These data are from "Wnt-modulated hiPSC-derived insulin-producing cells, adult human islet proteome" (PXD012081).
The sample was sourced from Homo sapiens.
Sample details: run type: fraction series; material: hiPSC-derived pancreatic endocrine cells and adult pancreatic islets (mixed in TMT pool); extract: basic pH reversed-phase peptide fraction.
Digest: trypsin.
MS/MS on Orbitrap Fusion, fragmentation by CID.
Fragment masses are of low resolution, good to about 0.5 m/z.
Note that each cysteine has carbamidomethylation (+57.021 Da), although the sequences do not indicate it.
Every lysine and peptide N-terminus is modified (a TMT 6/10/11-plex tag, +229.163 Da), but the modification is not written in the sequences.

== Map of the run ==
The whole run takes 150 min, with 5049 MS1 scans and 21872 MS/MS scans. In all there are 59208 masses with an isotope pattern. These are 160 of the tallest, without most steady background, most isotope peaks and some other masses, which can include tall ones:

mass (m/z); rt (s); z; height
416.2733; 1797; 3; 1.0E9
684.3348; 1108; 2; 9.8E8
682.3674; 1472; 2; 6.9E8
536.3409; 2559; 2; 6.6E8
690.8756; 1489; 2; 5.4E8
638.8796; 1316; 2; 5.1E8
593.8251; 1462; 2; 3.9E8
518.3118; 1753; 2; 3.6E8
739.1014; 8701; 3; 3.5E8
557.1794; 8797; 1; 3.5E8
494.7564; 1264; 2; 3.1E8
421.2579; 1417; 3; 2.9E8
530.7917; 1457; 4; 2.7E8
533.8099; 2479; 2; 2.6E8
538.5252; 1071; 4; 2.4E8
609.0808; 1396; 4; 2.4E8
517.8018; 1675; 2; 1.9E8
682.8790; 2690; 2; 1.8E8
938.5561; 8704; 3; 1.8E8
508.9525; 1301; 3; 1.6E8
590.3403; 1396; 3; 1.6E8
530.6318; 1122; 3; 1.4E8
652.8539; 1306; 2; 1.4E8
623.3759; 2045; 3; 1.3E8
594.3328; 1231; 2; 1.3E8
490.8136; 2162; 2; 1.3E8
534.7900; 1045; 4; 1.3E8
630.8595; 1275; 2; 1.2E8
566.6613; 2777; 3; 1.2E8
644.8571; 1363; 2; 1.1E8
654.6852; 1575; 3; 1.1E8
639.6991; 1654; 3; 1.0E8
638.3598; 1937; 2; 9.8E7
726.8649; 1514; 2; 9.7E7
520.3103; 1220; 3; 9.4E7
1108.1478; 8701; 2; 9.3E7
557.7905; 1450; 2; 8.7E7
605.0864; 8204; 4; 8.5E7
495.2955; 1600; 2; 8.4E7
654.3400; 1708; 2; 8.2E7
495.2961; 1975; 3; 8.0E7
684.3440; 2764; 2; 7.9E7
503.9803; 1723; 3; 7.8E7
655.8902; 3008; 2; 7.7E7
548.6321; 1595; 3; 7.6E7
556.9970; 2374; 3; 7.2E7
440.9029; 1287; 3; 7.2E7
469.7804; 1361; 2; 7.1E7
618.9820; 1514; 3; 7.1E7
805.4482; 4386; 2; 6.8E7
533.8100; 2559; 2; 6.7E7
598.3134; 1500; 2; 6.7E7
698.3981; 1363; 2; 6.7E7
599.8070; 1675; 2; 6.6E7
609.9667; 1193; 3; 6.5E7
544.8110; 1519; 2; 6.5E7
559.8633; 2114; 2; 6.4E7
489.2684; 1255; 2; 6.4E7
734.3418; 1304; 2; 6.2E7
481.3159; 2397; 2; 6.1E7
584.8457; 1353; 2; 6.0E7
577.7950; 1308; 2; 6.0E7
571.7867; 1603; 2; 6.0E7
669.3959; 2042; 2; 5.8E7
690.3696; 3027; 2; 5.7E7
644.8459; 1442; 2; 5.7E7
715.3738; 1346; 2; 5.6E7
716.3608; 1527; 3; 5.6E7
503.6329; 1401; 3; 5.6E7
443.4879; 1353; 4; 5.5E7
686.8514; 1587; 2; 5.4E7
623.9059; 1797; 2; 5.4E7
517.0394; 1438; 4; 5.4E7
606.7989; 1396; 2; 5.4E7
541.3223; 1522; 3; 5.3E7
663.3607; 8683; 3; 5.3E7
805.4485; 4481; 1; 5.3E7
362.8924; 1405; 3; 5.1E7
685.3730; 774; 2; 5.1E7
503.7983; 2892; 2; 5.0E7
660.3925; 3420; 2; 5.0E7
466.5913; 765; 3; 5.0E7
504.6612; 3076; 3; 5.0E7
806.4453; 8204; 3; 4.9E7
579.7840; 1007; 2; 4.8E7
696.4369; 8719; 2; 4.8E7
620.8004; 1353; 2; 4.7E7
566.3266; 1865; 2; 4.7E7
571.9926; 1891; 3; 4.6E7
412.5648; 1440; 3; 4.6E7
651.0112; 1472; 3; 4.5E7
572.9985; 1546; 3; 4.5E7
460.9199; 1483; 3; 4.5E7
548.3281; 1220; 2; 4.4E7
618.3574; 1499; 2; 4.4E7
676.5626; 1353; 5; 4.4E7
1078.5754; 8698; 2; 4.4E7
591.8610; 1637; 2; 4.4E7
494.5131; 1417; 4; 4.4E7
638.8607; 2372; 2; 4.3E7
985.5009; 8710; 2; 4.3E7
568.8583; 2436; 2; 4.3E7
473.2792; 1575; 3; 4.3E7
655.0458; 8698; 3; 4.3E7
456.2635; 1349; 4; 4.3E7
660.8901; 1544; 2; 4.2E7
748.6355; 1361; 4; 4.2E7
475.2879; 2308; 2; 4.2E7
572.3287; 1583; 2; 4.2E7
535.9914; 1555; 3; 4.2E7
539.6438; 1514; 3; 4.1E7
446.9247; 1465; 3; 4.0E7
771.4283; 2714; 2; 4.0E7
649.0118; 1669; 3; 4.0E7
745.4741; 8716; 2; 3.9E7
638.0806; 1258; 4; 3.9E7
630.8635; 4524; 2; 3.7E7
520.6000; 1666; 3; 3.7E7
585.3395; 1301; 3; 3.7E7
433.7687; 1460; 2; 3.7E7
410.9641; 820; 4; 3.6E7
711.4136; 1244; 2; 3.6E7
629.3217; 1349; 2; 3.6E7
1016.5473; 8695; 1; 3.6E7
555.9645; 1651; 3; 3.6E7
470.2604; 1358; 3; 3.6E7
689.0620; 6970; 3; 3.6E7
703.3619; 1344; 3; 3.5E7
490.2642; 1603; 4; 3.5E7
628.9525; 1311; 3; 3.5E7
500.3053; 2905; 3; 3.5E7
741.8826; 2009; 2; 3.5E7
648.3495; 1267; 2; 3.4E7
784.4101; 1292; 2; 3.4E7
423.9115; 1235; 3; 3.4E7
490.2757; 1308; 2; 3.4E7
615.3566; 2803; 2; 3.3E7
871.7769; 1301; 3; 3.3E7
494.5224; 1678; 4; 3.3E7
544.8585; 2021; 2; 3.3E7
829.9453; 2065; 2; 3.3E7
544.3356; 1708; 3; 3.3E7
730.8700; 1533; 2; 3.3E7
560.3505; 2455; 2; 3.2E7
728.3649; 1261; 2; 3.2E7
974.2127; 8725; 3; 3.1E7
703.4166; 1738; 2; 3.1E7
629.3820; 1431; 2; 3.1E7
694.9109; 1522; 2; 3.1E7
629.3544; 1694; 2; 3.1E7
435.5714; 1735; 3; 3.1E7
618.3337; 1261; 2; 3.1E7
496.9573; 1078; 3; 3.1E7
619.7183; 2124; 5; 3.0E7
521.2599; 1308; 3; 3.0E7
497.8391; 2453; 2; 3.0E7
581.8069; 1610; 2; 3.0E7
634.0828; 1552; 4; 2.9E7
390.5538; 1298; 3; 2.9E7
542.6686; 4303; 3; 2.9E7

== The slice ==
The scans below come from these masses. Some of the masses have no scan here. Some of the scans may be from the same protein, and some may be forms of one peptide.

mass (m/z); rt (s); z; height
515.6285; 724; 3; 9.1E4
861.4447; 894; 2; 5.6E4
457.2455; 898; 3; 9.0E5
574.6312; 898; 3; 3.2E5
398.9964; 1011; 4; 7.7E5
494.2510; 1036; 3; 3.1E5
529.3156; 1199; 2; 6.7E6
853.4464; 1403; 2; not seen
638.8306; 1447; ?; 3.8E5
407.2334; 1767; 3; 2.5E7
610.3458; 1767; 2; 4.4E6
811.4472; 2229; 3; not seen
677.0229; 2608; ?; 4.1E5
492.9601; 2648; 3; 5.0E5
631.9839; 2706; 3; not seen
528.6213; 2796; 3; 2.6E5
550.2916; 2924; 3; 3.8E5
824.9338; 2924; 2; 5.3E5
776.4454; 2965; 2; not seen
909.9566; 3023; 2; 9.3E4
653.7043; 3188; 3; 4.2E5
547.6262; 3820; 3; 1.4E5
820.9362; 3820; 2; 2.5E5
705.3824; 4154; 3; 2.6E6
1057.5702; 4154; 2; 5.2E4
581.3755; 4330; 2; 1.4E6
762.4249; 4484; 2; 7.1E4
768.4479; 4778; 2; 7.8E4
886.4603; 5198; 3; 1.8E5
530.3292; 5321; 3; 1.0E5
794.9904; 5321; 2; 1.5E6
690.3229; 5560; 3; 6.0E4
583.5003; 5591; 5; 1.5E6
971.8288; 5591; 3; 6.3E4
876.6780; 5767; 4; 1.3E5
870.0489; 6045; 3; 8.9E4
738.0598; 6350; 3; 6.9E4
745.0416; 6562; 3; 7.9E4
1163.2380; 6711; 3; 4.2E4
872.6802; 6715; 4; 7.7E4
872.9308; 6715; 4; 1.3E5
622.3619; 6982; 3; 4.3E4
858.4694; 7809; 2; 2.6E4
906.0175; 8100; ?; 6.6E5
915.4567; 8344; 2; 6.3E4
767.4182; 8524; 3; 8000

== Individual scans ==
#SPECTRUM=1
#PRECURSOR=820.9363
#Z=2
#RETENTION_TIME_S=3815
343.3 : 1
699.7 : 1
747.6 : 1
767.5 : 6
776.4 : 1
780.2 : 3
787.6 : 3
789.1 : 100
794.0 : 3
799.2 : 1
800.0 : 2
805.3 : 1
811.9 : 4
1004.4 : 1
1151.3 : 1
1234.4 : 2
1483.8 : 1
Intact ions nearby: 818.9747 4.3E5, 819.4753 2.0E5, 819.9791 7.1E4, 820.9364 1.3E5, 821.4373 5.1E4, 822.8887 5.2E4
Fragment assignments: 811.9 p-18^2
Likeliest peptide: LM[Oxidation]FSSVNSNLQR (highly likely)
From: E3 ubiquitin-protein ligase MARCHF5 (MARCHF5, Q9NX47)

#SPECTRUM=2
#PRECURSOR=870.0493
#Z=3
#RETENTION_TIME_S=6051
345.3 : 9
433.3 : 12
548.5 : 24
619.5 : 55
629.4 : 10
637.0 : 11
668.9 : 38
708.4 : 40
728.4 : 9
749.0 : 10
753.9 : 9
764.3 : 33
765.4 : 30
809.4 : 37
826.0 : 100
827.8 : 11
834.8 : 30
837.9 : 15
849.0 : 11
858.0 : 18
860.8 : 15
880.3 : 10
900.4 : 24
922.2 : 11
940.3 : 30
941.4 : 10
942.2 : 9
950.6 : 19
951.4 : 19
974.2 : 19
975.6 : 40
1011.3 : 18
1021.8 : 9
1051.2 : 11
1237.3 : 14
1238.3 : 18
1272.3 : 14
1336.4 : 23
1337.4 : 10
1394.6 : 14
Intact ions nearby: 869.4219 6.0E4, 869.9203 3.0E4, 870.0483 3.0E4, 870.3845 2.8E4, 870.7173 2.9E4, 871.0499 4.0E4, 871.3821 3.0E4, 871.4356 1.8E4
Fragment assignments: 433.3 y2 | 637.0 y9^2 | 668.9 b9^2 | 708.4 y4 | 749.0 b10^2 | 809.4 y5 | 826.0 b12-18^2 | 834.8 b12^2 | 880.3 b5 | 900.4 b13^2 | 922.2 y6-18 | 940.3 y6 | 941.4 y6 isotope | 950.6 b14^2 | 1011.3 y7 | 1021.8 b15-18^2 | 1051.2 b7 | 1237.3 b8 | 1272.3 y9 | 1336.4 b9 | 1337.4 b9 isotope
Likeliest peptide: CVCACGNWVCTAMTCDGK (almost certain)
From: Follistatin-related protein 1 (FSTL1, Q12841)

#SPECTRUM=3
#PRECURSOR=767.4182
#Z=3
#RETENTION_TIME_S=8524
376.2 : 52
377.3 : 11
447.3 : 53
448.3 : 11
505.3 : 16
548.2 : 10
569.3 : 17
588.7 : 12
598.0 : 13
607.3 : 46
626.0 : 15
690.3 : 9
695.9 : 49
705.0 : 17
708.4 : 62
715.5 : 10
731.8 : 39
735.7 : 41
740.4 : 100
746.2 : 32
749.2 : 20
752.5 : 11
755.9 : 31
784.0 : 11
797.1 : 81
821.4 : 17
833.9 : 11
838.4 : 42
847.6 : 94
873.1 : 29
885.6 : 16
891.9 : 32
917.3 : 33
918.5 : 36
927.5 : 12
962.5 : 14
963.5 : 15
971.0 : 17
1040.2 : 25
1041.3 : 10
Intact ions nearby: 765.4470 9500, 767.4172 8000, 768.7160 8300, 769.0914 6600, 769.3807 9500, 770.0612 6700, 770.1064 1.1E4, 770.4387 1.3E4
Fragment assignments: 376.2 y1 | 377.3 y1 isotope | 447.3 y2 | 448.3 y2 isotope | 569.3 b8^2 | 607.3 y3 | 626.0 b9^2 | 690.3 y4-18 | 695.9 b11-18^2 | 705.0 b11^2 | 708.4 y4 | 740.4 b12^2 | 797.1 b13^2 | 821.4 y5 | 838.4 b14-18^2 | 847.6 b14^2 | 918.5 b15-18^2 | 927.5 b15^2 | 962.5 y16^2 | 963.5 y7
Likeliest peptide: M[Oxidation]VSISNYPLSAALTCAK (almost certain)
From: Ribosomal RNA small subunit methyltransferase NEP1 (EMG1, Q92979)

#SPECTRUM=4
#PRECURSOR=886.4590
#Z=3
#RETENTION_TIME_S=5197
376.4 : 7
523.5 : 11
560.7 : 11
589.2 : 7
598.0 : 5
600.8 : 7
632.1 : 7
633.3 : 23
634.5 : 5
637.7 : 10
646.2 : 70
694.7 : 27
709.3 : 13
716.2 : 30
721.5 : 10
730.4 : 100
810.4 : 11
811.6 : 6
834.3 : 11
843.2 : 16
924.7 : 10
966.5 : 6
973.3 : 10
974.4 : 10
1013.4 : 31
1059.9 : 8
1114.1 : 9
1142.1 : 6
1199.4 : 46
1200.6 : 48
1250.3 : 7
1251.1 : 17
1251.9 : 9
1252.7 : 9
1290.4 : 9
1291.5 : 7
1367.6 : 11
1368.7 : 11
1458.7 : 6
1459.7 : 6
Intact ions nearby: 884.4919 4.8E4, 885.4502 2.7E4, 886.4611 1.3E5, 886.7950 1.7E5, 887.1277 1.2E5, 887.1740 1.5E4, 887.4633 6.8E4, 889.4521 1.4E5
Fragment assignments: 376.4 y1 | 523.5 y2 | 560.7 b5^2 | 589.2 b6^2 | 633.3 b3 | 634.5 b3 isotope | 646.2 b7^2 | 694.7 b8^2 | 709.3 y3 | 730.4 b9^2 | 810.4 y4 | 811.6 y4 isotope | 843.2 b11^2 | 924.7 b12^2 | 973.3 y5 | 1013.4 y13^2 | 1199.4 y7 | 1290.4 b7 | 1291.5 b7 isotope | 1367.6 y9 | 1368.7 y9 isotope | 1458.7 b9 | 1459.7 b9 isotope
Likeliest peptide: CQDKEGNPAPEYTWFK (almost certain)
From: Junctional adhesion molecule B (JAM2, P57087)

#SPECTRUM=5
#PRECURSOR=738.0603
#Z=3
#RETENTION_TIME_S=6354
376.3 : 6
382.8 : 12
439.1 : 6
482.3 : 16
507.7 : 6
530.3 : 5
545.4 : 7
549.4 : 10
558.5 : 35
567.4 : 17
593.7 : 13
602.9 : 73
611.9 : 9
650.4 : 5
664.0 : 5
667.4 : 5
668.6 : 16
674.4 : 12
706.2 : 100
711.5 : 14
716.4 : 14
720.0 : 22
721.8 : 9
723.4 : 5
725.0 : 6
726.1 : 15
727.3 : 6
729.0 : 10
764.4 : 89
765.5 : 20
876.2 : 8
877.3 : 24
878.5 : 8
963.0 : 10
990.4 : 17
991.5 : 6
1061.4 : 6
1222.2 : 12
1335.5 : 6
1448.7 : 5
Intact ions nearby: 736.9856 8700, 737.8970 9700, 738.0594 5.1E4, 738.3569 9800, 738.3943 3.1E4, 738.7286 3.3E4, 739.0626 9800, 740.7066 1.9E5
Fragment assignments: 382.8 y6^2 | 439.1 y7^2 | 482.3 b7^2 | 530.3 y4 | 567.4 b9-18^2 | 602.9 b10-18^2 | 611.9 b10^2 | 667.4 y5 | 668.6 y12^2 or b11^2 | 674.4 b4 | 725.0 b12^2 | 726.1 y13^2 | 764.4 y6 | 765.5 y6 isotope | 876.2 b6 | 877.3 y7 | 878.5 y7 isotope | 963.0 b16^2 | 990.4 y8 | 991.5 y8 isotope | 1061.4 y9 | 1222.2 b10 | 1335.5 b11 | 1448.7 b12
Likeliest peptide: DSLESDSSTAIIPHELIR (almost certain)
From: Suppressor of fused homolog (SUFU, Q9UMX1)

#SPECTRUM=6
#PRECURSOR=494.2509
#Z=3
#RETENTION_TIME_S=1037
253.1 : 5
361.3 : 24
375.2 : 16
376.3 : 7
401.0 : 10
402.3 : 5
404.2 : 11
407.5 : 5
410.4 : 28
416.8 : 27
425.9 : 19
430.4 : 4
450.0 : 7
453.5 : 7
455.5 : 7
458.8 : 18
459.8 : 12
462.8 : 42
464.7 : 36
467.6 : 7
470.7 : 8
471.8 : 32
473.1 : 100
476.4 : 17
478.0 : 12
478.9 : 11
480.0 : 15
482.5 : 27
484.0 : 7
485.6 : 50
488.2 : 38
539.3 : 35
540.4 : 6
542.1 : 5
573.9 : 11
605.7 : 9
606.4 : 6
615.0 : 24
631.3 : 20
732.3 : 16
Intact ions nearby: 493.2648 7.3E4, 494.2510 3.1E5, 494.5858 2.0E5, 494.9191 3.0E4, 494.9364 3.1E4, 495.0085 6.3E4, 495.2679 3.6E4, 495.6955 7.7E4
Fragment assignments: 253.1 y2 | 375.2 b5^2 | 402.3 b2 | 410.4 b10^3 | 416.8 b6-18^2 | 425.9 b6^2 | 464.7 b11^3 | 471.8 y9^2 | 488.2 p-18^3 | 539.3 b3 | 615.0 b10^2 | 631.3 y6 | 732.3 y7
Likeliest peptide: GDHPLTPGSHYA (highly likely)
From: Calcium release-activated calcium channel protein 1 (ORAI1, Q96D31)

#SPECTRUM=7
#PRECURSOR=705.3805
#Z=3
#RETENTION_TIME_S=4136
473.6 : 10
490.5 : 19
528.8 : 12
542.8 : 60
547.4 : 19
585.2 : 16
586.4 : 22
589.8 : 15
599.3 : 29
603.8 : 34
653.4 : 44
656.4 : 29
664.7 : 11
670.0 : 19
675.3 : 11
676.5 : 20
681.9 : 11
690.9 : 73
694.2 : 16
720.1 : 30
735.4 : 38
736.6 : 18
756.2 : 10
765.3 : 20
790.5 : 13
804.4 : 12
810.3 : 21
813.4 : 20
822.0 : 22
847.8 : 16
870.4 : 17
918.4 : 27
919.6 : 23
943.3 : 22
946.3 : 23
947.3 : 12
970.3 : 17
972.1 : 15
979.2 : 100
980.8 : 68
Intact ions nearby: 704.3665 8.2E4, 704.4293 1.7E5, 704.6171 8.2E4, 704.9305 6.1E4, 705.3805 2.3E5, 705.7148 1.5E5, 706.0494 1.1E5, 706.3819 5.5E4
Fragment assignments: 490.5 y2 | 542.8 b8^2 | 585.2 y7^2 | 586.4 b4 | 676.5 y3 | 720.1 b11^2 | 765.3 y10^2 | 918.4 y5
Likeliest peptide: AAVDTCVHLNQWNK (almost certain)
From: WD repeat-containing protein 35 (WDR35, Q9P2L0)

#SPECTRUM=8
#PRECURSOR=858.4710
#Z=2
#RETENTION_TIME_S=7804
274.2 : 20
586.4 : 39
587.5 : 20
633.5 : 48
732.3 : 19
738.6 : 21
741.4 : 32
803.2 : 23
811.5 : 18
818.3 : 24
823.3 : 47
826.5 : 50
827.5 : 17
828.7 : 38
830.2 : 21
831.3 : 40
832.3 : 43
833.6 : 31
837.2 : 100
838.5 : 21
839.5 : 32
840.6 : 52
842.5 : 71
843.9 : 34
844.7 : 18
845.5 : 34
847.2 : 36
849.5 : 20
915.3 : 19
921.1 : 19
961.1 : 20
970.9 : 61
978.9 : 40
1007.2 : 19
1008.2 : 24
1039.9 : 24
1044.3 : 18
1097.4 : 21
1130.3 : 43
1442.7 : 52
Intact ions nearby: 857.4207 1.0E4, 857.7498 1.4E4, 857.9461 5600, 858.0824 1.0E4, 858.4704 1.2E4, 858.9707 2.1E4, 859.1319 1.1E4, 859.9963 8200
Fragment assignments: 274.2 y2 | 586.4 b4 | 587.5 b4 isotope | 849.5 p-18^2 | 1044.3 b8 | 1130.3 y10 | 1442.7 b12
Likeliest peptide: AAVDSWNAIVADVR (about even)
From: E3 ubiquitin-protein ligase DZIP3 (DZIP3, Q86Y13), if the peptide is right

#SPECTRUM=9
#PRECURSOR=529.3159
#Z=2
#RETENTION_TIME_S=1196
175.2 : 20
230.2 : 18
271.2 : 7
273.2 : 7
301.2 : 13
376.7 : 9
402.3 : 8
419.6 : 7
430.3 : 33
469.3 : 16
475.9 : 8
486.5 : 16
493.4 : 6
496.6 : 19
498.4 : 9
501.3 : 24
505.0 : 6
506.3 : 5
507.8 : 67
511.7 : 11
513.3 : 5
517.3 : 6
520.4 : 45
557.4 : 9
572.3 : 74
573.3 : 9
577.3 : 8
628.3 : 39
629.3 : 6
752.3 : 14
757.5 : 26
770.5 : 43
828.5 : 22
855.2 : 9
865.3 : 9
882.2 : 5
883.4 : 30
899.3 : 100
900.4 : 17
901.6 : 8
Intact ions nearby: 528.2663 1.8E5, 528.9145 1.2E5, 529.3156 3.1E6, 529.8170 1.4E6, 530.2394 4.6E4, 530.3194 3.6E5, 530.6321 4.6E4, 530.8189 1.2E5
Fragment assignments: 175.2 y1 | 271.2 y2-17 | 273.2 a1 | 301.2 b1 | 402.3 a2 | 430.3 b2 | 469.3 y4-17 | 486.5 y4 | 501.3 b3 | 520.4 p-18^2 | 557.4 y5 | 572.3 b4 | 573.3 b4 isotope | 628.3 y6 | 629.3 y6 isotope | 757.5 y7 | 770.5 b6 | 883.4 b7
Likeliest peptide: AEAAPTLR (almost certain)
From: Protein disulfide-isomerase A2 (PDIA2, Q13087)

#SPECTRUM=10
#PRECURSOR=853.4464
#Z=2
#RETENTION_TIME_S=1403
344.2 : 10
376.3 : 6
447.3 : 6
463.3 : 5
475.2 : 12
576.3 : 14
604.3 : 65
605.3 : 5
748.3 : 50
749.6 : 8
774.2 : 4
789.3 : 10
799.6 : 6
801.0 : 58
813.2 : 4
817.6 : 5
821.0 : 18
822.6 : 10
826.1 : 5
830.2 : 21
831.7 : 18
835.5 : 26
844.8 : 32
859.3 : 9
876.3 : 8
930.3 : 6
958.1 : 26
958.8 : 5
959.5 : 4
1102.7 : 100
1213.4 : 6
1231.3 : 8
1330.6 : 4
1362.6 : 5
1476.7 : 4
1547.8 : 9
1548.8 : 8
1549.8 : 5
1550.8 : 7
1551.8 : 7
Fragment assignments: 344.2 b1 | 376.3 y1 | 447.3 a2 | 463.3 y2 | 475.2 b2 | 576.3 a3 | 604.3 b3 | 605.3 b3 isotope | 748.3 y5 | 813.2 b5-17 | 830.2 b5 | 844.8 p-18^2 | 859.3 y6-17 | 876.3 y6 | 930.3 a6 | 958.1 b6 | 1102.7 y8 | 1213.4 y9-18 | 1231.3 y9 | 1330.6 b10 | 1362.6 y10
Likeliest peptide: NMEPEQPSTSK (almost certain)
From: Cell death regulator Aven (AVEN, Q9NQS1)

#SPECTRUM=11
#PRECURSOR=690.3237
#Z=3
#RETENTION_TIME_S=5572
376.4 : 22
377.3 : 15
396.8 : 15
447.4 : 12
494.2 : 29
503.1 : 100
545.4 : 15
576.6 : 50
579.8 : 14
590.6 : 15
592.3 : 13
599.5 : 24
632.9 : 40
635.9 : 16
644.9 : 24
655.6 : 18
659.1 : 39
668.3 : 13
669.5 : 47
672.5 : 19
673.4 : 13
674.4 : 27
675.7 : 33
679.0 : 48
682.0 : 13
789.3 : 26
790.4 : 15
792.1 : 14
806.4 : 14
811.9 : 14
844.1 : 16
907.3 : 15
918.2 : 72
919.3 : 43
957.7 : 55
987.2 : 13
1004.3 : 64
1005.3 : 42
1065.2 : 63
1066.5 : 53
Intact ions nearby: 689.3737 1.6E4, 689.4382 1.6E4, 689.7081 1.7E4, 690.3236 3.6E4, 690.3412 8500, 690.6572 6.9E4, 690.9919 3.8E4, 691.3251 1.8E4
Fragment assignments: 396.8 y7^2 | 503.1 y9^2 or y4-18 | 576.6 y10^2 | 592.3 y5 | 679.0 y6 | 789.3 b5 or y14-18^2 | 792.1 y7 | 907.3 y8 | 918.2 b6 | 919.3 b6 isotope | 957.7 b15^2 | 1004.3 y9 | 1005.3 y9 isotope | 1065.2 b7
Likeliest peptide: FPAEDEFPDLSAHNNH (almost certain)
From: Creatine kinase B-type (CKB, P12277)

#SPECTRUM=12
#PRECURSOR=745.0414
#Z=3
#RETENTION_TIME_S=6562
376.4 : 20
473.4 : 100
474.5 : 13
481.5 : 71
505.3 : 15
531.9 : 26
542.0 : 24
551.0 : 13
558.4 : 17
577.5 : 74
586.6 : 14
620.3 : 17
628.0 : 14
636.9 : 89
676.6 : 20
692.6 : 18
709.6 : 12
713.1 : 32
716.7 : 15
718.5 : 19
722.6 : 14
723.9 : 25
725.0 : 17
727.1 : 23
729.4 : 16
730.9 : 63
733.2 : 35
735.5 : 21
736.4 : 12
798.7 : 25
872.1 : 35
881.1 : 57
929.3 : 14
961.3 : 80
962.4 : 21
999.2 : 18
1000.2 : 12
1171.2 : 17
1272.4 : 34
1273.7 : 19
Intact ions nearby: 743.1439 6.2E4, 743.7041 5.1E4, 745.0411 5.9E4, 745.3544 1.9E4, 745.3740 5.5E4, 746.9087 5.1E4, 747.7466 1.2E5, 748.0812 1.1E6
Fragment assignments: 376.4 y1 or b5^2 | 473.4 y2 | 474.5 y2 isotope | 481.5 y6^2 | 531.9 y7^2 | 542.0 b8-18^2 | 551.0 b8^2 | 558.4 y8-18^2 | 577.5 b9-18^2 | 586.6 b9^2 | 620.3 y3 | 628.0 b10-18^2 | 636.9 b10^2 | 676.6 b11-18^2 | 735.5 y4 | 736.4 y4 isotope | 872.1 b14-18^2 | 881.1 b14^2 | 961.3 y6 | 962.4 y6 isotope | 999.2 b7 | 1000.2 b7 isotope | 1272.4 b10
Likeliest peptide: EDGGYTFTATPEDFPK (almost certain)
From: Transducin beta-like protein 2 (TBL2, Q9Y4P3)

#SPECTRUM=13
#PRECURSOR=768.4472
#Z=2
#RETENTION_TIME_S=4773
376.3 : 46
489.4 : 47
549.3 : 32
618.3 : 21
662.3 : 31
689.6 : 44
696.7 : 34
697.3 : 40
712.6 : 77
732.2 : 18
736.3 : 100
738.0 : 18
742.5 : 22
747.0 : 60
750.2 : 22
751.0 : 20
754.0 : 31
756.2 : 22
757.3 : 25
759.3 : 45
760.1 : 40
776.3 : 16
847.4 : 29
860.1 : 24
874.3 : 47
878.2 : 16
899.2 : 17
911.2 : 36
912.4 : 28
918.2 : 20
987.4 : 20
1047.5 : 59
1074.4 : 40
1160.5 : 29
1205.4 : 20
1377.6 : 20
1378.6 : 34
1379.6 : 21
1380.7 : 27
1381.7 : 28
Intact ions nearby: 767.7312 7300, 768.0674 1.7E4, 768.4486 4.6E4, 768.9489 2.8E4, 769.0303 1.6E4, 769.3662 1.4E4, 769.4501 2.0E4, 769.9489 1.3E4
Fragment assignments: 376.3 y1 | 489.4 y2 | 549.3 b3 | 618.3 y3 | 662.3 b4 | 689.6 y4 | 742.5 y5-18 | 759.3 p-18^2 | 776.3 b5 | 847.4 b6 | 874.3 y6 | 987.4 y7 | 1047.5 b8 | 1074.4 y8 | 1160.5 b9 | 1205.4 y9
Likeliest peptide: TMSINAAELK (almost certain)
From: Protein virilizer homolog (VIRMA, Q69YN4)

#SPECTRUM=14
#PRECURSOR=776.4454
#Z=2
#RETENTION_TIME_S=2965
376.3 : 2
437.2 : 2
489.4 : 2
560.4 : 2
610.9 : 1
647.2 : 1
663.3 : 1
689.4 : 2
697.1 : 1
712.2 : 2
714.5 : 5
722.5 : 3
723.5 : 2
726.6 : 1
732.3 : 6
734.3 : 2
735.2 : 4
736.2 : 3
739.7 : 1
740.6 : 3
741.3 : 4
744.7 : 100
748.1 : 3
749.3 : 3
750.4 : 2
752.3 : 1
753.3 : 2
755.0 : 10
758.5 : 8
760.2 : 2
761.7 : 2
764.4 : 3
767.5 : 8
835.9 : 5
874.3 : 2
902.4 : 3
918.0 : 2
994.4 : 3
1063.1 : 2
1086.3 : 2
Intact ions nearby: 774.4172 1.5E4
Fragment assignments: 376.3 y1 | 489.4 y2 | 764.4 a5 | 767.5 p-18^2
Likeliest peptide: TM[Oxidation]SINAAELK (highly likely)
From: Protein virilizer homolog (VIRMA, Q69YN4)

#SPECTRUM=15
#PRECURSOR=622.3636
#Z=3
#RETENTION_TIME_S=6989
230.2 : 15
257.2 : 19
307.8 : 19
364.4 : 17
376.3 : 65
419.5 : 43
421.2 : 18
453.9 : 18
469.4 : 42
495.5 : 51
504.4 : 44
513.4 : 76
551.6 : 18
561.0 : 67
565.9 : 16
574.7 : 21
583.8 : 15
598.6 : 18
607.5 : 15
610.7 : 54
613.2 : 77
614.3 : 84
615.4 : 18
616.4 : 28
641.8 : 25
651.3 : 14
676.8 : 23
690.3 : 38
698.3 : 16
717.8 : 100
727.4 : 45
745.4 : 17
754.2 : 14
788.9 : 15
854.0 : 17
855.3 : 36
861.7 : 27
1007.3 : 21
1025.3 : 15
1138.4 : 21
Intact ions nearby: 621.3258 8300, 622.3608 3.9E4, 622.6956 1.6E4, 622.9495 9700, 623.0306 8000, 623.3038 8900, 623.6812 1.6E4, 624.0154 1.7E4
Fragment assignments: 257.2 y2^2 | 307.8 y3^2 | 364.4 y4^2 | 376.3 y1 | 453.9 b6-18^2 | 504.4 b7-18^2 | 513.4 y2 or b7^2 | 561.0 b8-18^2 | 614.3 y3 | 615.4 y3 isotope | 616.4 p-18^3 | 676.8 b10^2 | 690.3 b4 | 727.4 y4 | 745.4 b11^2 | 1025.3 b7 | 1138.4 b8
Likeliest peptide: AFNQFSTLITHK (almost certain)
From: Zinc finger protein 93 (ZNF93, P35789)

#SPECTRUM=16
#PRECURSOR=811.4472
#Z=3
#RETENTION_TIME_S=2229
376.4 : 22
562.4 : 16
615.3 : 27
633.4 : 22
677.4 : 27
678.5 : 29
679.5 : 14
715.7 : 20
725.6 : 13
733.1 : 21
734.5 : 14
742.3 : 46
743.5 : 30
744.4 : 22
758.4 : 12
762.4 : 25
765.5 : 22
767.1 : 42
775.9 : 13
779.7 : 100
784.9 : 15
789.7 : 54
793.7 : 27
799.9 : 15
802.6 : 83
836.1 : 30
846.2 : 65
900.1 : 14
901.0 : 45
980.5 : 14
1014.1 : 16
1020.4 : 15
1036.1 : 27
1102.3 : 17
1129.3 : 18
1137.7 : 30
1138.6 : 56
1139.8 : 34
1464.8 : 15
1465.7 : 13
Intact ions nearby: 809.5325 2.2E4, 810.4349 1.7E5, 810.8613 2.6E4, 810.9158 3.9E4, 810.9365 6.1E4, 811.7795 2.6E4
Fragment assignments: 376.4 y1 | 562.4 y3 | 615.3 y4-18 or b7^2 | 633.4 y4 | 715.7 b9^2 | 742.3 b5 | 762.4 y5 | 779.7 b11^2 | 836.1 b12^2 | 846.2 y12^2 | 980.5 y15^2 | 1020.4 b16-18^2 or b16-17^2
Likeliest peptide: DQGPDKENSGAIEASVK (almost certain)
From: Protein virilizer homolog (VIRMA, Q69YN4)

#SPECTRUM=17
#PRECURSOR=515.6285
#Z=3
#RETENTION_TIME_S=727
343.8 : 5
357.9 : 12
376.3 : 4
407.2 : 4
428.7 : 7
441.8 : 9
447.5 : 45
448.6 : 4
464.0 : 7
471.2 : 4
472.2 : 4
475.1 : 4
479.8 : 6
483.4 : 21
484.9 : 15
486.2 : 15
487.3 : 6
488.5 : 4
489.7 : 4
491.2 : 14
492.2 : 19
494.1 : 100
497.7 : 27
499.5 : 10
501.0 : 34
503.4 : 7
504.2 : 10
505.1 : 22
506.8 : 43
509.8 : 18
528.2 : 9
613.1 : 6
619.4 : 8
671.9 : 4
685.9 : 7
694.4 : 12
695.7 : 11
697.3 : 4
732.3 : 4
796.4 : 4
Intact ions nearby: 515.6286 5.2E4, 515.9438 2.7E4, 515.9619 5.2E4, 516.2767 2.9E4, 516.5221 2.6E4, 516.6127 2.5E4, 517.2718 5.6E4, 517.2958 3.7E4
Fragment assignments: 464.0 b6^2 | 486.2 a2 | 491.2 y4 | 509.8 p-18^3 | 528.2 b7^2 | 619.4 y5 | 685.9 b10^2 | 697.3 b4-17 | 732.3 y6
Likeliest peptide: QRAEVLQSTQR (almost certain)
From: Protein PRRC2C (PRRC2C, Q9Y520)

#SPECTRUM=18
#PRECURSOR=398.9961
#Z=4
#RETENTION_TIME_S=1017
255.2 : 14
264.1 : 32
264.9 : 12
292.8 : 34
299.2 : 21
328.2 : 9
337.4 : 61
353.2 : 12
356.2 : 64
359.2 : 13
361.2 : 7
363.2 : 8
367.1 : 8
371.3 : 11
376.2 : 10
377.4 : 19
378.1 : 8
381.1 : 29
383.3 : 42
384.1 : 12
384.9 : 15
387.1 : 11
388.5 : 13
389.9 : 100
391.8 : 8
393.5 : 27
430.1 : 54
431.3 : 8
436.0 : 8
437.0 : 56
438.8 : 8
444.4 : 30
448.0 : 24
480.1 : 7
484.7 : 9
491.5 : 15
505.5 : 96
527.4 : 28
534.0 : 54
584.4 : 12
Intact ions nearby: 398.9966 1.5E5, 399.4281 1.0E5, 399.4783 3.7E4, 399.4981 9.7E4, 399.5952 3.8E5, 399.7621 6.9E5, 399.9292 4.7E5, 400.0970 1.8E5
Fragment assignments: 264.1 y5^2 | 292.8 y6^2 | 337.4 b5^3 | 359.2 y3 | 361.2 y7^2 | 430.1 y4 | 431.3 y4 isotope | 437.0 b4^2 | 505.5 b5^2 | 527.4 y5 | 534.0 b6^2 | 584.4 y6
Likeliest peptide: KGVEHGPAAIR (highly likely)
From: Arginase-2, mitochondrial (ARG2, P78540)

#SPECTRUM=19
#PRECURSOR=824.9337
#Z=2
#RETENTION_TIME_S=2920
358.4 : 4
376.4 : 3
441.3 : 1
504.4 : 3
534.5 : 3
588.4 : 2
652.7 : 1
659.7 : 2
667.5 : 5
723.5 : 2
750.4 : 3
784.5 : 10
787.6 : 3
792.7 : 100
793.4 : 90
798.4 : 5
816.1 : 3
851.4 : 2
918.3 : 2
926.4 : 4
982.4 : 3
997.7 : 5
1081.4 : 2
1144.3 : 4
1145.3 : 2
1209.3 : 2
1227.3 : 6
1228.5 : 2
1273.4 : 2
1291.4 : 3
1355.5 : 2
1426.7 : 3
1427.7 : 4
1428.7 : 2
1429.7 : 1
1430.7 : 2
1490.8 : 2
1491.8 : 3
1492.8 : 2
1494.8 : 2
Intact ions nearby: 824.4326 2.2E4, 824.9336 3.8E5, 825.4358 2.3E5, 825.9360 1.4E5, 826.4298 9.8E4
Fragment assignments: 376.4 y1 | 504.4 y2 | 667.5 y3 | 798.4 y4 | 816.1 p-18^2 | 851.4 b5 | 926.4 y5 | 982.4 b6 | 997.7 y6 | 1291.4 y8
Likeliest peptide: QM[Oxidation]FAQMYQK (highly likely)
From: Annexin A7 (ANXA7, P20073)

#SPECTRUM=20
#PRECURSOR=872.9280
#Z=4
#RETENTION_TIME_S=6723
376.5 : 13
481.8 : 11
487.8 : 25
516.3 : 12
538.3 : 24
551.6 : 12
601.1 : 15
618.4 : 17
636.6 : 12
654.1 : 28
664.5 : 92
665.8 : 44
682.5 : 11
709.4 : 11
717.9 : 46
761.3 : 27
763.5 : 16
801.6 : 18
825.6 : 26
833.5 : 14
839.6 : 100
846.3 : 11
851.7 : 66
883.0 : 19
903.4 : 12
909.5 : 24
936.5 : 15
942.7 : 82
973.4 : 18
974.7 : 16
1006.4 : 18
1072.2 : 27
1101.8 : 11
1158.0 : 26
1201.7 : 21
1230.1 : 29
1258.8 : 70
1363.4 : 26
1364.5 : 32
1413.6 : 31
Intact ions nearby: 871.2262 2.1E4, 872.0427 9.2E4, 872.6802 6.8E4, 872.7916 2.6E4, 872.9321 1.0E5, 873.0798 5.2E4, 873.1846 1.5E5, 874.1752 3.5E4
Fragment assignments: 481.8 b6^2 | 538.3 b7^2 | 601.1 b3 | 618.4 b8^2 | 654.1 b9^2 | 664.5 y3 | 682.5 b10^2 | 717.9 b11^2 | 761.3 b12^2 | 763.5 y4 | 839.6 b14^2 | 883.0 b15^2 | 973.4 y6 | 1006.4 b17^2 | 1072.2 b18^2 | 1158.0 b20^2 | 1201.7 b21^2 | 1230.1 b22^2 | 1258.8 b23^2 | 1363.4 b10 or b25^2 | 1413.6 b26^2
Likeliest peptide: R[Deamidated]ITDVM[Oxidation]ICAGASGVSSCMGDSGGPLVCQK (about even)
From: Chymotrypsinogen B2 (CTRB2, Q6GPI1) (or a close relative), if the peptide is right

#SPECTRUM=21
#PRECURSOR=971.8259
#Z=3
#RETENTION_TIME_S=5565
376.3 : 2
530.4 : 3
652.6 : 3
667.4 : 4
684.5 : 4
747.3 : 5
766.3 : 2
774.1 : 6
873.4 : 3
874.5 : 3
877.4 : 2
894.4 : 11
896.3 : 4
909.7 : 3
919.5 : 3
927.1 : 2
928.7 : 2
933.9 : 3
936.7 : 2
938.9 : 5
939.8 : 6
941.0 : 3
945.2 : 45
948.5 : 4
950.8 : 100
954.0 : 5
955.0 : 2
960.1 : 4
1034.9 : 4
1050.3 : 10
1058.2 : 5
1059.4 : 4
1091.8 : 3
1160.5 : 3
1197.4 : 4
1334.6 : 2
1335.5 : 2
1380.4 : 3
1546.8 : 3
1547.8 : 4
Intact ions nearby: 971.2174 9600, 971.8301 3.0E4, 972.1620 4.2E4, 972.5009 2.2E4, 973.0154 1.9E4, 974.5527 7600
Fragment assignments: 376.3 y1 | 684.5 y10^2 | 909.7 b14^2 | 919.5 y14-18^2 | 928.7 y14^2 | 1034.9 b16^2 | 1050.3 y16^2 | 1160.5 b18^2 | 1334.6 b9 | 1335.5 b9 isotope | 1546.8 b11 | 1547.8 b11 isotope
Likeliest peptide: LRFPAEDEFPDLSAHNNHM[Oxidation]AK (highly likely)
From: Creatine kinase B-type (CKB, P12277)

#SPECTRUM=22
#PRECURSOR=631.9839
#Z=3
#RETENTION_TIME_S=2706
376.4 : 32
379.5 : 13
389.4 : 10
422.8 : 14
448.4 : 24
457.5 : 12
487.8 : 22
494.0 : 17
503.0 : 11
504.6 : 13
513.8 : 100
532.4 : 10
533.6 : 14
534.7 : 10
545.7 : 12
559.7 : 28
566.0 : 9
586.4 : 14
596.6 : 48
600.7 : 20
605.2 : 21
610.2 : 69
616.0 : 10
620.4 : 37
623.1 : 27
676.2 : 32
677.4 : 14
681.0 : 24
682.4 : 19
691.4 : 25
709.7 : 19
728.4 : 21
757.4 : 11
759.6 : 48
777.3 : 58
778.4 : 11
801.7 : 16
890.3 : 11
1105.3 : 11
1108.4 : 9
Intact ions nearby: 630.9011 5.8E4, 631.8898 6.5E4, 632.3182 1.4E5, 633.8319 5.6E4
Fragment assignments: 389.4 y8^2 | 559.7 b8^2 | 610.2 b9^2 or b4 | 676.2 y7 | 682.4 y13-18^2 | 691.4 y13^2 | 757.4 b5 | 777.3 y8 | 778.4 y8 isotope | 890.3 y9
Likeliest peptide: AVIPM[Oxidation]SCITN[Deamidated]GSGANR (about even); or AVIP[Oxidation]MSCITN[Deamidated]GSGANR (less likely); or AVIPM[Oxidation]SCITNGSGAN[Deamidated]R (less likely)
From: Echinoderm microtubule-associated protein-like 4 (EML4, Q9HC35), if the peptide is right

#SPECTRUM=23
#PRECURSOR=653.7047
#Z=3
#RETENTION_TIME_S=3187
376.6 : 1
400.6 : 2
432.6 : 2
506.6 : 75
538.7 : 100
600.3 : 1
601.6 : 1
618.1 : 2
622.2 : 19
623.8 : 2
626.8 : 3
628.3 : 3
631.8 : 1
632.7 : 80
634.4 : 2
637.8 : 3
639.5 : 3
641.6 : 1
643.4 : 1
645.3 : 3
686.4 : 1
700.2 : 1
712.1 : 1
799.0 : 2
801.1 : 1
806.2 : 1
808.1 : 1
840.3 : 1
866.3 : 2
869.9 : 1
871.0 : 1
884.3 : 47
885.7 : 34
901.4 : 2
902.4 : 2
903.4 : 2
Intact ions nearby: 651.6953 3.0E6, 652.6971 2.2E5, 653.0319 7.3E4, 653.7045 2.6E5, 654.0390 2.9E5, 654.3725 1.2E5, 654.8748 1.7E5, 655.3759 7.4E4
Fragment assignments: 538.7 b5^2 | 628.3 b7-18^2 | 884.3 y8
Likeliest peptide: EM[Oxidation]KPDPTPLLTSR (highly likely)
From: Activating signal cointegrator 1 complex subunit 2 (ASCC2, Q9H1I8)

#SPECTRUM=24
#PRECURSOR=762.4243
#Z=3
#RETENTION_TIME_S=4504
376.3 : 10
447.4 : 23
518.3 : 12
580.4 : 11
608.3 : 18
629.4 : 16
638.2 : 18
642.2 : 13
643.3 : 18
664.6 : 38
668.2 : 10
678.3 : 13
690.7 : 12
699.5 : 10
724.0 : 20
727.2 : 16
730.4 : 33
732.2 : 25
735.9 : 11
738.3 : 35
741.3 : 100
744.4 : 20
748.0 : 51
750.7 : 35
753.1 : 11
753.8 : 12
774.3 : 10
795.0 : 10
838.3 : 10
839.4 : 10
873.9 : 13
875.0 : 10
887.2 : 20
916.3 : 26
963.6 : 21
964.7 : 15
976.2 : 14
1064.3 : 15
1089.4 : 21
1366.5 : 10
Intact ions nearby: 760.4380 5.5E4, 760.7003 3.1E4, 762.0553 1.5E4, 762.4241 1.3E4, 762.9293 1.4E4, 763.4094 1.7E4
Fragment assignments: 376.3 y1 | 447.4 y2 | 638.2 y7^2 | 741.3 b10^2 | 1366.5 b9
Likeliest peptide: M[Oxidation]AFRYPEPEDKAK (less likely)
From: NAD-dependent malic enzyme, mitochondrial (ME2, P23368), if the peptide is right

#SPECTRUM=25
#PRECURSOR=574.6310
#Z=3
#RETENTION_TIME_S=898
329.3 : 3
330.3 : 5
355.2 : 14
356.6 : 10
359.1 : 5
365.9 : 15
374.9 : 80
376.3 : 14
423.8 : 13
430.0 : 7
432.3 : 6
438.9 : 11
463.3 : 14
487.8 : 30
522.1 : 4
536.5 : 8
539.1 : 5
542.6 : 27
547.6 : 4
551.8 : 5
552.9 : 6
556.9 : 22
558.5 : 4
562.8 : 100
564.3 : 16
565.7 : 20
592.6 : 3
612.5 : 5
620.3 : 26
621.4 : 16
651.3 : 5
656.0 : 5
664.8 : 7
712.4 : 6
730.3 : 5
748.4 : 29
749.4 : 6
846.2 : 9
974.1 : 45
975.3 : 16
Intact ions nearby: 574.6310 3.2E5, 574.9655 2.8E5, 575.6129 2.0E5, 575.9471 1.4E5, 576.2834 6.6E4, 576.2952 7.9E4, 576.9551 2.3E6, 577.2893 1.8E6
Against scan 10, this peptide measures about 15.99 Da heavier. The peaks in common include that scan's y1, y2 and y5. Shifted by that mass: that scan's b3 to 620.3, b5 to 846.2, b6 to 974.1.
Fragment assignments: 365.9 y5-18^2 | 374.9 y5^2 | 376.3 y1 | 423.8 b5^2 | 438.9 y6^2 | 463.3 y2 | 487.8 b6^2 | 536.5 b7^2 | 551.8 y8^2 | 564.3 y3 | 620.3 b3 | 651.3 y4 | 664.8 b10-18^2 | 748.4 y5 | 749.4 y5 isotope | 846.2 b5 | 974.1 b6 | 975.3 b6 isotope
Likeliest peptide: NM[Oxidation]EPEQPSTSK (almost certain)
From: Cell death regulator Aven (AVEN, Q9NQS1)

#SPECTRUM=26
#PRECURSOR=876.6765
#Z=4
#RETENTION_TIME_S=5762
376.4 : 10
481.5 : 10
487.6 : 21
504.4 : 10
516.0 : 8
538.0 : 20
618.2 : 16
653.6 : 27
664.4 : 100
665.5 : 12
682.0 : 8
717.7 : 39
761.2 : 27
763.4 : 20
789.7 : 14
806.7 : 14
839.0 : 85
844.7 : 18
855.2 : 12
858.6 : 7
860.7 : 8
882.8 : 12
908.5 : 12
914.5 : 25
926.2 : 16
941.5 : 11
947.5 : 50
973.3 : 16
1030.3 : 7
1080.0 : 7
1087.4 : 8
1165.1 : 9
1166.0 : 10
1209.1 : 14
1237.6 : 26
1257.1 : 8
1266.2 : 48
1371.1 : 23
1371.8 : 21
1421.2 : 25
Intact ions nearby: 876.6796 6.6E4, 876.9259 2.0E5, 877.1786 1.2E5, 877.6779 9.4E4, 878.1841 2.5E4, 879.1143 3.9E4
Fragment assignments: 376.4 y1 | 481.5 b6^2 | 487.6 y6^2 | 504.4 y2 | 516.0 y7^2 | 538.0 b7^2 | 618.2 b8^2 | 653.6 b9^2 | 664.4 y3 | 665.5 y3 isotope | 682.0 b10^2 | 717.7 b11^2 | 761.2 b12^2 | 763.4 y4 | 789.7 b13^2 | 839.0 b14^2 | 858.6 y5-18 | 882.8 b15^2 | 914.5 y15^2 | 926.2 b16^2 | 973.3 y6 | 1080.0 b18^2 | 1087.4 y8 | 1209.1 b21^2 | 1237.6 b22^2 | 1257.1 b23-18^2 | 1266.2 b23^2 | 1371.1 b25^2
Likeliest peptide: RITDVM[Oxidation]ICAGASGVSSCM[Oxidation]GDSGGPLVCQK (almost certain)
From: Chymotrypsinogen B2 (CTRB2, Q6GPI1) (or a close relative)

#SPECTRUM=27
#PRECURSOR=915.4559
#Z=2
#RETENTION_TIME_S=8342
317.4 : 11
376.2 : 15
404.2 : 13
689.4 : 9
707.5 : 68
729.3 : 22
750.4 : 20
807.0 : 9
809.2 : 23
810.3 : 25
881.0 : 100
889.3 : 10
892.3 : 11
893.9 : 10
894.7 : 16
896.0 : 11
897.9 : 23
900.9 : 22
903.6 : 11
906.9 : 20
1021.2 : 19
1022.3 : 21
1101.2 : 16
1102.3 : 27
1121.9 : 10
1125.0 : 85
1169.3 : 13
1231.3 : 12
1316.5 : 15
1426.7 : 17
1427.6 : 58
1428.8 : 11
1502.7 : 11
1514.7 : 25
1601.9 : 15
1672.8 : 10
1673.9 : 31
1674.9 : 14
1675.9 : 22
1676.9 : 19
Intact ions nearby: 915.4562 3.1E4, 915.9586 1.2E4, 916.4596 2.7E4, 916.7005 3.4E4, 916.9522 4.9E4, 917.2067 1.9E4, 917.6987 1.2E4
Fragment assignments: 376.2 a2 | 404.2 b2 | 729.3 b5 | 809.2 y6 | 892.3 b6 | 1021.2 b7 | 1101.2 y8 | 1426.7 y11
Likeliest peptide: SSPVEYEFFWGPR (highly likely)
From: Melanoma-associated antigen H1 (MAGEH1, Q9H213)

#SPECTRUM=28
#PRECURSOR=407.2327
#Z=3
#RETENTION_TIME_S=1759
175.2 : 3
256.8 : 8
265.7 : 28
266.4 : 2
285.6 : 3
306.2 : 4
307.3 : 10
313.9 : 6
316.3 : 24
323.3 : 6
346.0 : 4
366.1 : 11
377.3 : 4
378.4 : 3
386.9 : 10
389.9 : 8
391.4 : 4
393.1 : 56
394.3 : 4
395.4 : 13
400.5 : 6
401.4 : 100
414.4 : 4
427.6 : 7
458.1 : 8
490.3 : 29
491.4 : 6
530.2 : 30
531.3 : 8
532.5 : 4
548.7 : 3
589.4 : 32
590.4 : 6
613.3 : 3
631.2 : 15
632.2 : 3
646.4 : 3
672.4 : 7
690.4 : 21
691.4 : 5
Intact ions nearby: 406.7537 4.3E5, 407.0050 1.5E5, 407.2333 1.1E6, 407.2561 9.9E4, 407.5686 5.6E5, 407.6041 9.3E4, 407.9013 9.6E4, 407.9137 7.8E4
Fragment assignments: 175.2 y1 | 256.8 y4-18^2 | 265.7 y4^2 | 306.2 y2 | 307.3 y5-18^2 | 316.3 y5^2 | 366.1 y6^2 | 377.3 b1 | 393.1 y3 | 401.4 p-18^3 | 414.4 b5^2 | 490.3 b2 | 491.4 b2 isotope | 530.2 y4 | 531.3 y4 isotope | 589.4 b3 | 590.4 b3 isotope | 613.3 y5-18 | 631.2 y5 | 632.2 y5 isotope | 672.4 b4-18 | 690.4 b4 | 691.4 b4 isotope
Likeliest peptide: FLVTHSMR (almost certain)
From: Protein disulfide-isomerase A2 (PDIA2, Q13087)

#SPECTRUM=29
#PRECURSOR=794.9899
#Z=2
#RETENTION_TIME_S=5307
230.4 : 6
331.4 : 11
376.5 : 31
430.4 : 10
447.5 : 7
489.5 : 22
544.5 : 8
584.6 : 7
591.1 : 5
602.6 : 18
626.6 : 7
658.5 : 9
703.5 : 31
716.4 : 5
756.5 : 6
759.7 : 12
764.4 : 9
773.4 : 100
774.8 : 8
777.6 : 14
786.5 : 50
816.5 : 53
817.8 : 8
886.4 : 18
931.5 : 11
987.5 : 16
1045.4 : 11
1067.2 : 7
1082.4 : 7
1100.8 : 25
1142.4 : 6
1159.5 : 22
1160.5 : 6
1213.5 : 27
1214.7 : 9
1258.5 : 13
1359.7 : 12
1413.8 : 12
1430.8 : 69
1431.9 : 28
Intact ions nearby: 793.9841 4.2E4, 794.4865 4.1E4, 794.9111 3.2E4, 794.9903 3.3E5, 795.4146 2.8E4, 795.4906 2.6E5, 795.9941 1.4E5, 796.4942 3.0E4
Fragment assignments: 331.4 b1 | 376.5 y1 | 430.4 b2 | 489.5 y2 | 544.5 b3 | 584.6 y3-18 | 602.6 y3 | 658.5 b4 | 703.5 y4 | 756.5 b5-17 | 773.4 b5 | 816.5 y5 | 886.4 b6 | 931.5 y6 | 987.5 b7 | 1045.4 y7 | 1082.4 b8-18 | 1100.8 b8 | 1159.5 y8 | 1160.5 y8 isotope | 1213.5 b9 | 1214.7 b9 isotope | 1258.5 y9
Likeliest peptide: TVNNDITLLK (almost certain)
From: Chymotrypsinogen B2 (CTRB2, Q6GPI1) (or a close relative)

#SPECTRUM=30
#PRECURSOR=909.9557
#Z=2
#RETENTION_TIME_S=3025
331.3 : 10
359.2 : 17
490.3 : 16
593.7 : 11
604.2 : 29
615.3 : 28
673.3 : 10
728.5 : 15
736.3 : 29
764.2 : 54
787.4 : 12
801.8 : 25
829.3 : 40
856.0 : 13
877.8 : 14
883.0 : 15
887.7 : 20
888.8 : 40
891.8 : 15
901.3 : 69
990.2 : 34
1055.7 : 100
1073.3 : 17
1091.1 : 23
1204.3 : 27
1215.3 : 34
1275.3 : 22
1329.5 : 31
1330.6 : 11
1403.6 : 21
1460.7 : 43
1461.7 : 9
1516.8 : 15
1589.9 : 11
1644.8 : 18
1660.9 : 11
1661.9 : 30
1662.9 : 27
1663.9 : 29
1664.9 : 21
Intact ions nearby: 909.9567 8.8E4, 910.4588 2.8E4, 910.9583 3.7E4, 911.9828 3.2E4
Fragment assignments: 331.3 a1 | 359.2 b1 | 490.3 b2 | 604.2 b3 | 615.3 y5 | 728.5 y6 | 736.3 a4 | 764.2 b4 | 829.3 y7 | 901.3 p-18^2 | 990.2 b6 | 1055.7 y9 | 1073.3 b7-18 | 1204.3 b8 | 1215.3 y10 | 1275.3 b9 | 1329.5 y11 | 1330.6 y11 isotope | 1403.6 b10 | 1460.7 y12 | 1461.7 y12 isotope | 1516.8 b11 | 1644.8 b12
Likeliest peptide: EMNCPETIAQIQR (almost certain)
From: Protein O-glucosyltransferase 2 (POGLUT2, Q6UW63)

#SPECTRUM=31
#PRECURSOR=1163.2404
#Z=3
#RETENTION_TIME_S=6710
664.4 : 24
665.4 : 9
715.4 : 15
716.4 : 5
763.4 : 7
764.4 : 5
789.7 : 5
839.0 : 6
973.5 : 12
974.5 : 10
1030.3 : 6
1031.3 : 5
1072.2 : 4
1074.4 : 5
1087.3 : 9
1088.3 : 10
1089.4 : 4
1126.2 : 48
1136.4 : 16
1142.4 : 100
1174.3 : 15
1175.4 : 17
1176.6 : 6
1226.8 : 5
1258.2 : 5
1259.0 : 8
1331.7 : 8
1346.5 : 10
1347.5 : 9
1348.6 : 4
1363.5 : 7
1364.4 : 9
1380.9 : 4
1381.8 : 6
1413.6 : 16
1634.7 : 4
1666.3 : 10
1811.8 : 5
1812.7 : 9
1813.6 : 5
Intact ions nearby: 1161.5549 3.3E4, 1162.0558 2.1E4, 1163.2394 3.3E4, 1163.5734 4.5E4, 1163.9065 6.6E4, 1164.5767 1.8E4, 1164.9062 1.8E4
Compared with scan 26, the neutral mass is about 15.98 Da lighter. The peaks in common include scan 26's b14^2, y3, y4, y6 and y8. Shifted by that mass, divided by the ion's charge: that scan's b23^2 to 1258.2, b25^2 to 1363.5.
Fragment assignments: 664.4 y3 | 665.4 y3 isotope | 715.4 b4 | 716.4 b4 isotope | 763.4 y4 | 764.4 y4 isotope | 839.0 b14^2 | 973.5 y6 | 1030.3 y7 | 1074.4 b7 | 1087.3 y8 | 1174.3 y9 | 1258.2 b23^2 | 1346.5 y11 | 1347.5 y11 isotope | 1363.5 b25^2 | 1811.8 y15
Likeliest peptide: RITDVM[Oxidation]ICAGASGVSSCMGDSGGPLVCQK (highly likely)
From: Chymotrypsinogen B2 (CTRB2, Q6GPI1) (or a close relative)

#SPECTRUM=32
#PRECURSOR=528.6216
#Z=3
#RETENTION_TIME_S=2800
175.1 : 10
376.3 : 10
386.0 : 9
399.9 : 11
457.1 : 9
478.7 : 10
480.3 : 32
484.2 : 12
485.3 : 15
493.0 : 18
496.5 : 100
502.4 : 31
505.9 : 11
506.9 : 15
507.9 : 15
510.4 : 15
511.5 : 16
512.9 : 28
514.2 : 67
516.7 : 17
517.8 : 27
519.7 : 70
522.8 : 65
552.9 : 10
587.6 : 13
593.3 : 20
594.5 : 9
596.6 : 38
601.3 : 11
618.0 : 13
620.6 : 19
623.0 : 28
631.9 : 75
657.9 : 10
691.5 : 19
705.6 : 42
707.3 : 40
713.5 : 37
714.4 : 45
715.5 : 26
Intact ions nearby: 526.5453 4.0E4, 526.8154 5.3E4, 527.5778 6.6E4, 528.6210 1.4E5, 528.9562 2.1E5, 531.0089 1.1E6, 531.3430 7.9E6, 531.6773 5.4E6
Fragment assignments: 175.1 y1 | 480.3 y4 | 484.2 b2-17 | 496.5 b6^2 | 522.8 p-18^3 | 552.9 b7^2 | 593.3 y5 | 594.5 y5 isotope | 596.6 b8^2 | 620.6 y10^2 | 623.0 b9-18^2 | 631.9 b9^2 | 705.6 b10^2 | 707.3 y6
Likeliest peptide: DRFTQNLSAFR (almost certain)
From: Exportin-7 (XPO7, Q9UIA9)

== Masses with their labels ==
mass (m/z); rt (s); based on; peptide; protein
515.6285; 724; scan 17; QRAEVLQSTQR; PRRC2C
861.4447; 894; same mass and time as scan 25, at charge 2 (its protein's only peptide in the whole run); NM[Oxidation]EPEQPSTSK; AVEN (rests on one peptide)
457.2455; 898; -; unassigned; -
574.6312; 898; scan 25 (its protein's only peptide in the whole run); NM[Oxidation]EPEQPSTSK; AVEN (rests on one peptide)
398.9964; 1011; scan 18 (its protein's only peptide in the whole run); KGVEHGPAAIR; ARG2 (rests on one peptide)
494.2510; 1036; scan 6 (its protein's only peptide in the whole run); GDHPLTPGSHYA; ORAI1 (rests on one peptide)
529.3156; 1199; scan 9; AEAAPTLR; PDIA2
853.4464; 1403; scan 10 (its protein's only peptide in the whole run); NMEPEQPSTSK; AVEN (rests on one peptide)
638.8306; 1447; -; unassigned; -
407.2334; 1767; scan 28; FLVTHSMR; PDIA2
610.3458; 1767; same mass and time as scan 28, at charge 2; FLVTHSMR; PDIA2
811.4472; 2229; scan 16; DQGPDKENSGAIEASVK; VIRMA
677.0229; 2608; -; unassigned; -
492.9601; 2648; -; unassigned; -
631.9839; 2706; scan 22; AVIPM[Oxidation]SCITN[Deamidated]GSGANR (uncertain); EML4, if the peptide is right
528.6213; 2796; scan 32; DRFTQNLSAFR; XPO7
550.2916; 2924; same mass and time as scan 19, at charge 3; QM[Oxidation]FAQMYQK; ANXA7
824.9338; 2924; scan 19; QM[Oxidation]FAQMYQK; ANXA7
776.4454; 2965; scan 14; TM[Oxidation]SINAAELK; VIRMA
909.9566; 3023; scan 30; EMNCPETIAQIQR; POGLUT2
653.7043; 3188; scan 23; EM[Oxidation]KPDPTPLLTSR; ASCC2
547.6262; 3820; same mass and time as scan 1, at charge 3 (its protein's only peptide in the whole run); LM[Oxidation]FSSVNSNLQR; MARCHF5 (rests on one peptide)
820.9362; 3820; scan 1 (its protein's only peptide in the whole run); LM[Oxidation]FSSVNSNLQR; MARCHF5 (rests on one peptide)
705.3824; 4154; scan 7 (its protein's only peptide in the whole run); AAVDTCVHLNQWNK; WDR35 (rests on one peptide)
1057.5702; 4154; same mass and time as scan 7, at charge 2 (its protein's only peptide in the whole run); AAVDTCVHLNQWNK; WDR35 (rests on one peptide)
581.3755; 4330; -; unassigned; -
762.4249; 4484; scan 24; M[Oxidation]AFRYPEPEDKAK (only a guess); ME2, if the peptide is right
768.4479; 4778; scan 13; TMSINAAELK; VIRMA
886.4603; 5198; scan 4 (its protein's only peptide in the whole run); CQDKEGNPAPEYTWFK; JAM2 (rests on one peptide)
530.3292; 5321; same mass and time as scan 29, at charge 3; TVNNDITLLK; CTRB2 (or a close relative)
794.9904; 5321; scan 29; TVNNDITLLK; CTRB2 (or a close relative)
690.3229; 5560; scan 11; FPAEDEFPDLSAHNNH; CKB
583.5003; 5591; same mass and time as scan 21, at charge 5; LRFPAEDEFPDLSAHNNHM[Oxidation]AK; CKB
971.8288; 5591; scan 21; LRFPAEDEFPDLSAHNNHM[Oxidation]AK; CKB
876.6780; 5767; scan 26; RITDVM[Oxidation]ICAGASGVSSCM[Oxidation]GDSGGPLVCQK; CTRB2 (or a close relative)
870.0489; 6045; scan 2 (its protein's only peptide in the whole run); CVCACGNWVCTAMTCDGK; FSTL1 (rests on one peptide)
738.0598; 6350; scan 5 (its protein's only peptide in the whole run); DSLESDSSTAIIPHELIR; SUFU (rests on one peptide)
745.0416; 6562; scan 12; EDGGYTFTATPEDFPK; TBL2
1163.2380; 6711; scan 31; RITDVM[Oxidation]ICAGASGVSSCMGDSGGPLVCQK; CTRB2 (or a close relative)
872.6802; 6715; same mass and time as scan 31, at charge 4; RITDVM[Oxidation]ICAGASGVSSCMGDSGGPLVCQK; CTRB2 (or a close relative)
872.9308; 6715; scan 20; R[Deamidated]ITDVM[Oxidation]ICAGASGVSSCMGDSGGPLVCQK (uncertain); CTRB2 (or a close relative), if the peptide is right
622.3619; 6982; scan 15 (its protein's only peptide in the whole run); AFNQFSTLITHK; ZNF93 (rests on one peptide)
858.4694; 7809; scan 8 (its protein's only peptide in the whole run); AAVDSWNAIVADVR (uncertain); DZIP3, if the peptide is right (rests on one peptide)
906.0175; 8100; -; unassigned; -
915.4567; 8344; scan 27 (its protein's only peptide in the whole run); SSPVEYEFFWGPR; MAGEH1 (rests on one peptide)
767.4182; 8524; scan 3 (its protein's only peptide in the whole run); M[Oxidation]VSISNYPLSAALTCAK; EMG1 (rests on one peptide)

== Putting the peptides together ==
- Scans 9 and 28: 2 peptides of Protein disulfide-isomerase A2 (PDIA2, Q13087). These scans cover residues 250-257 and 330-337 of its 525 residues.
- Scans 11 and 21: 2 peptides of Creatine kinase B-type (CKB, P12277). These scans cover residues 12-32 of its 381 residues.
- Scans 13, 14 and 16: 2 peptides of Protein virilizer homolog (VIRMA, Q69YN4). These scans cover residues 368-384 and 1430-1439 of its 1812 residues.
- Scans 26, 29 and 31: 2 peptides of Chymotrypsinogen B2 (CTRB2, Q6GPI1). These scans cover residues 116-125 and 193-221 of its 263 residues. Each could also come from a close relative. Scan 20 may belong here too.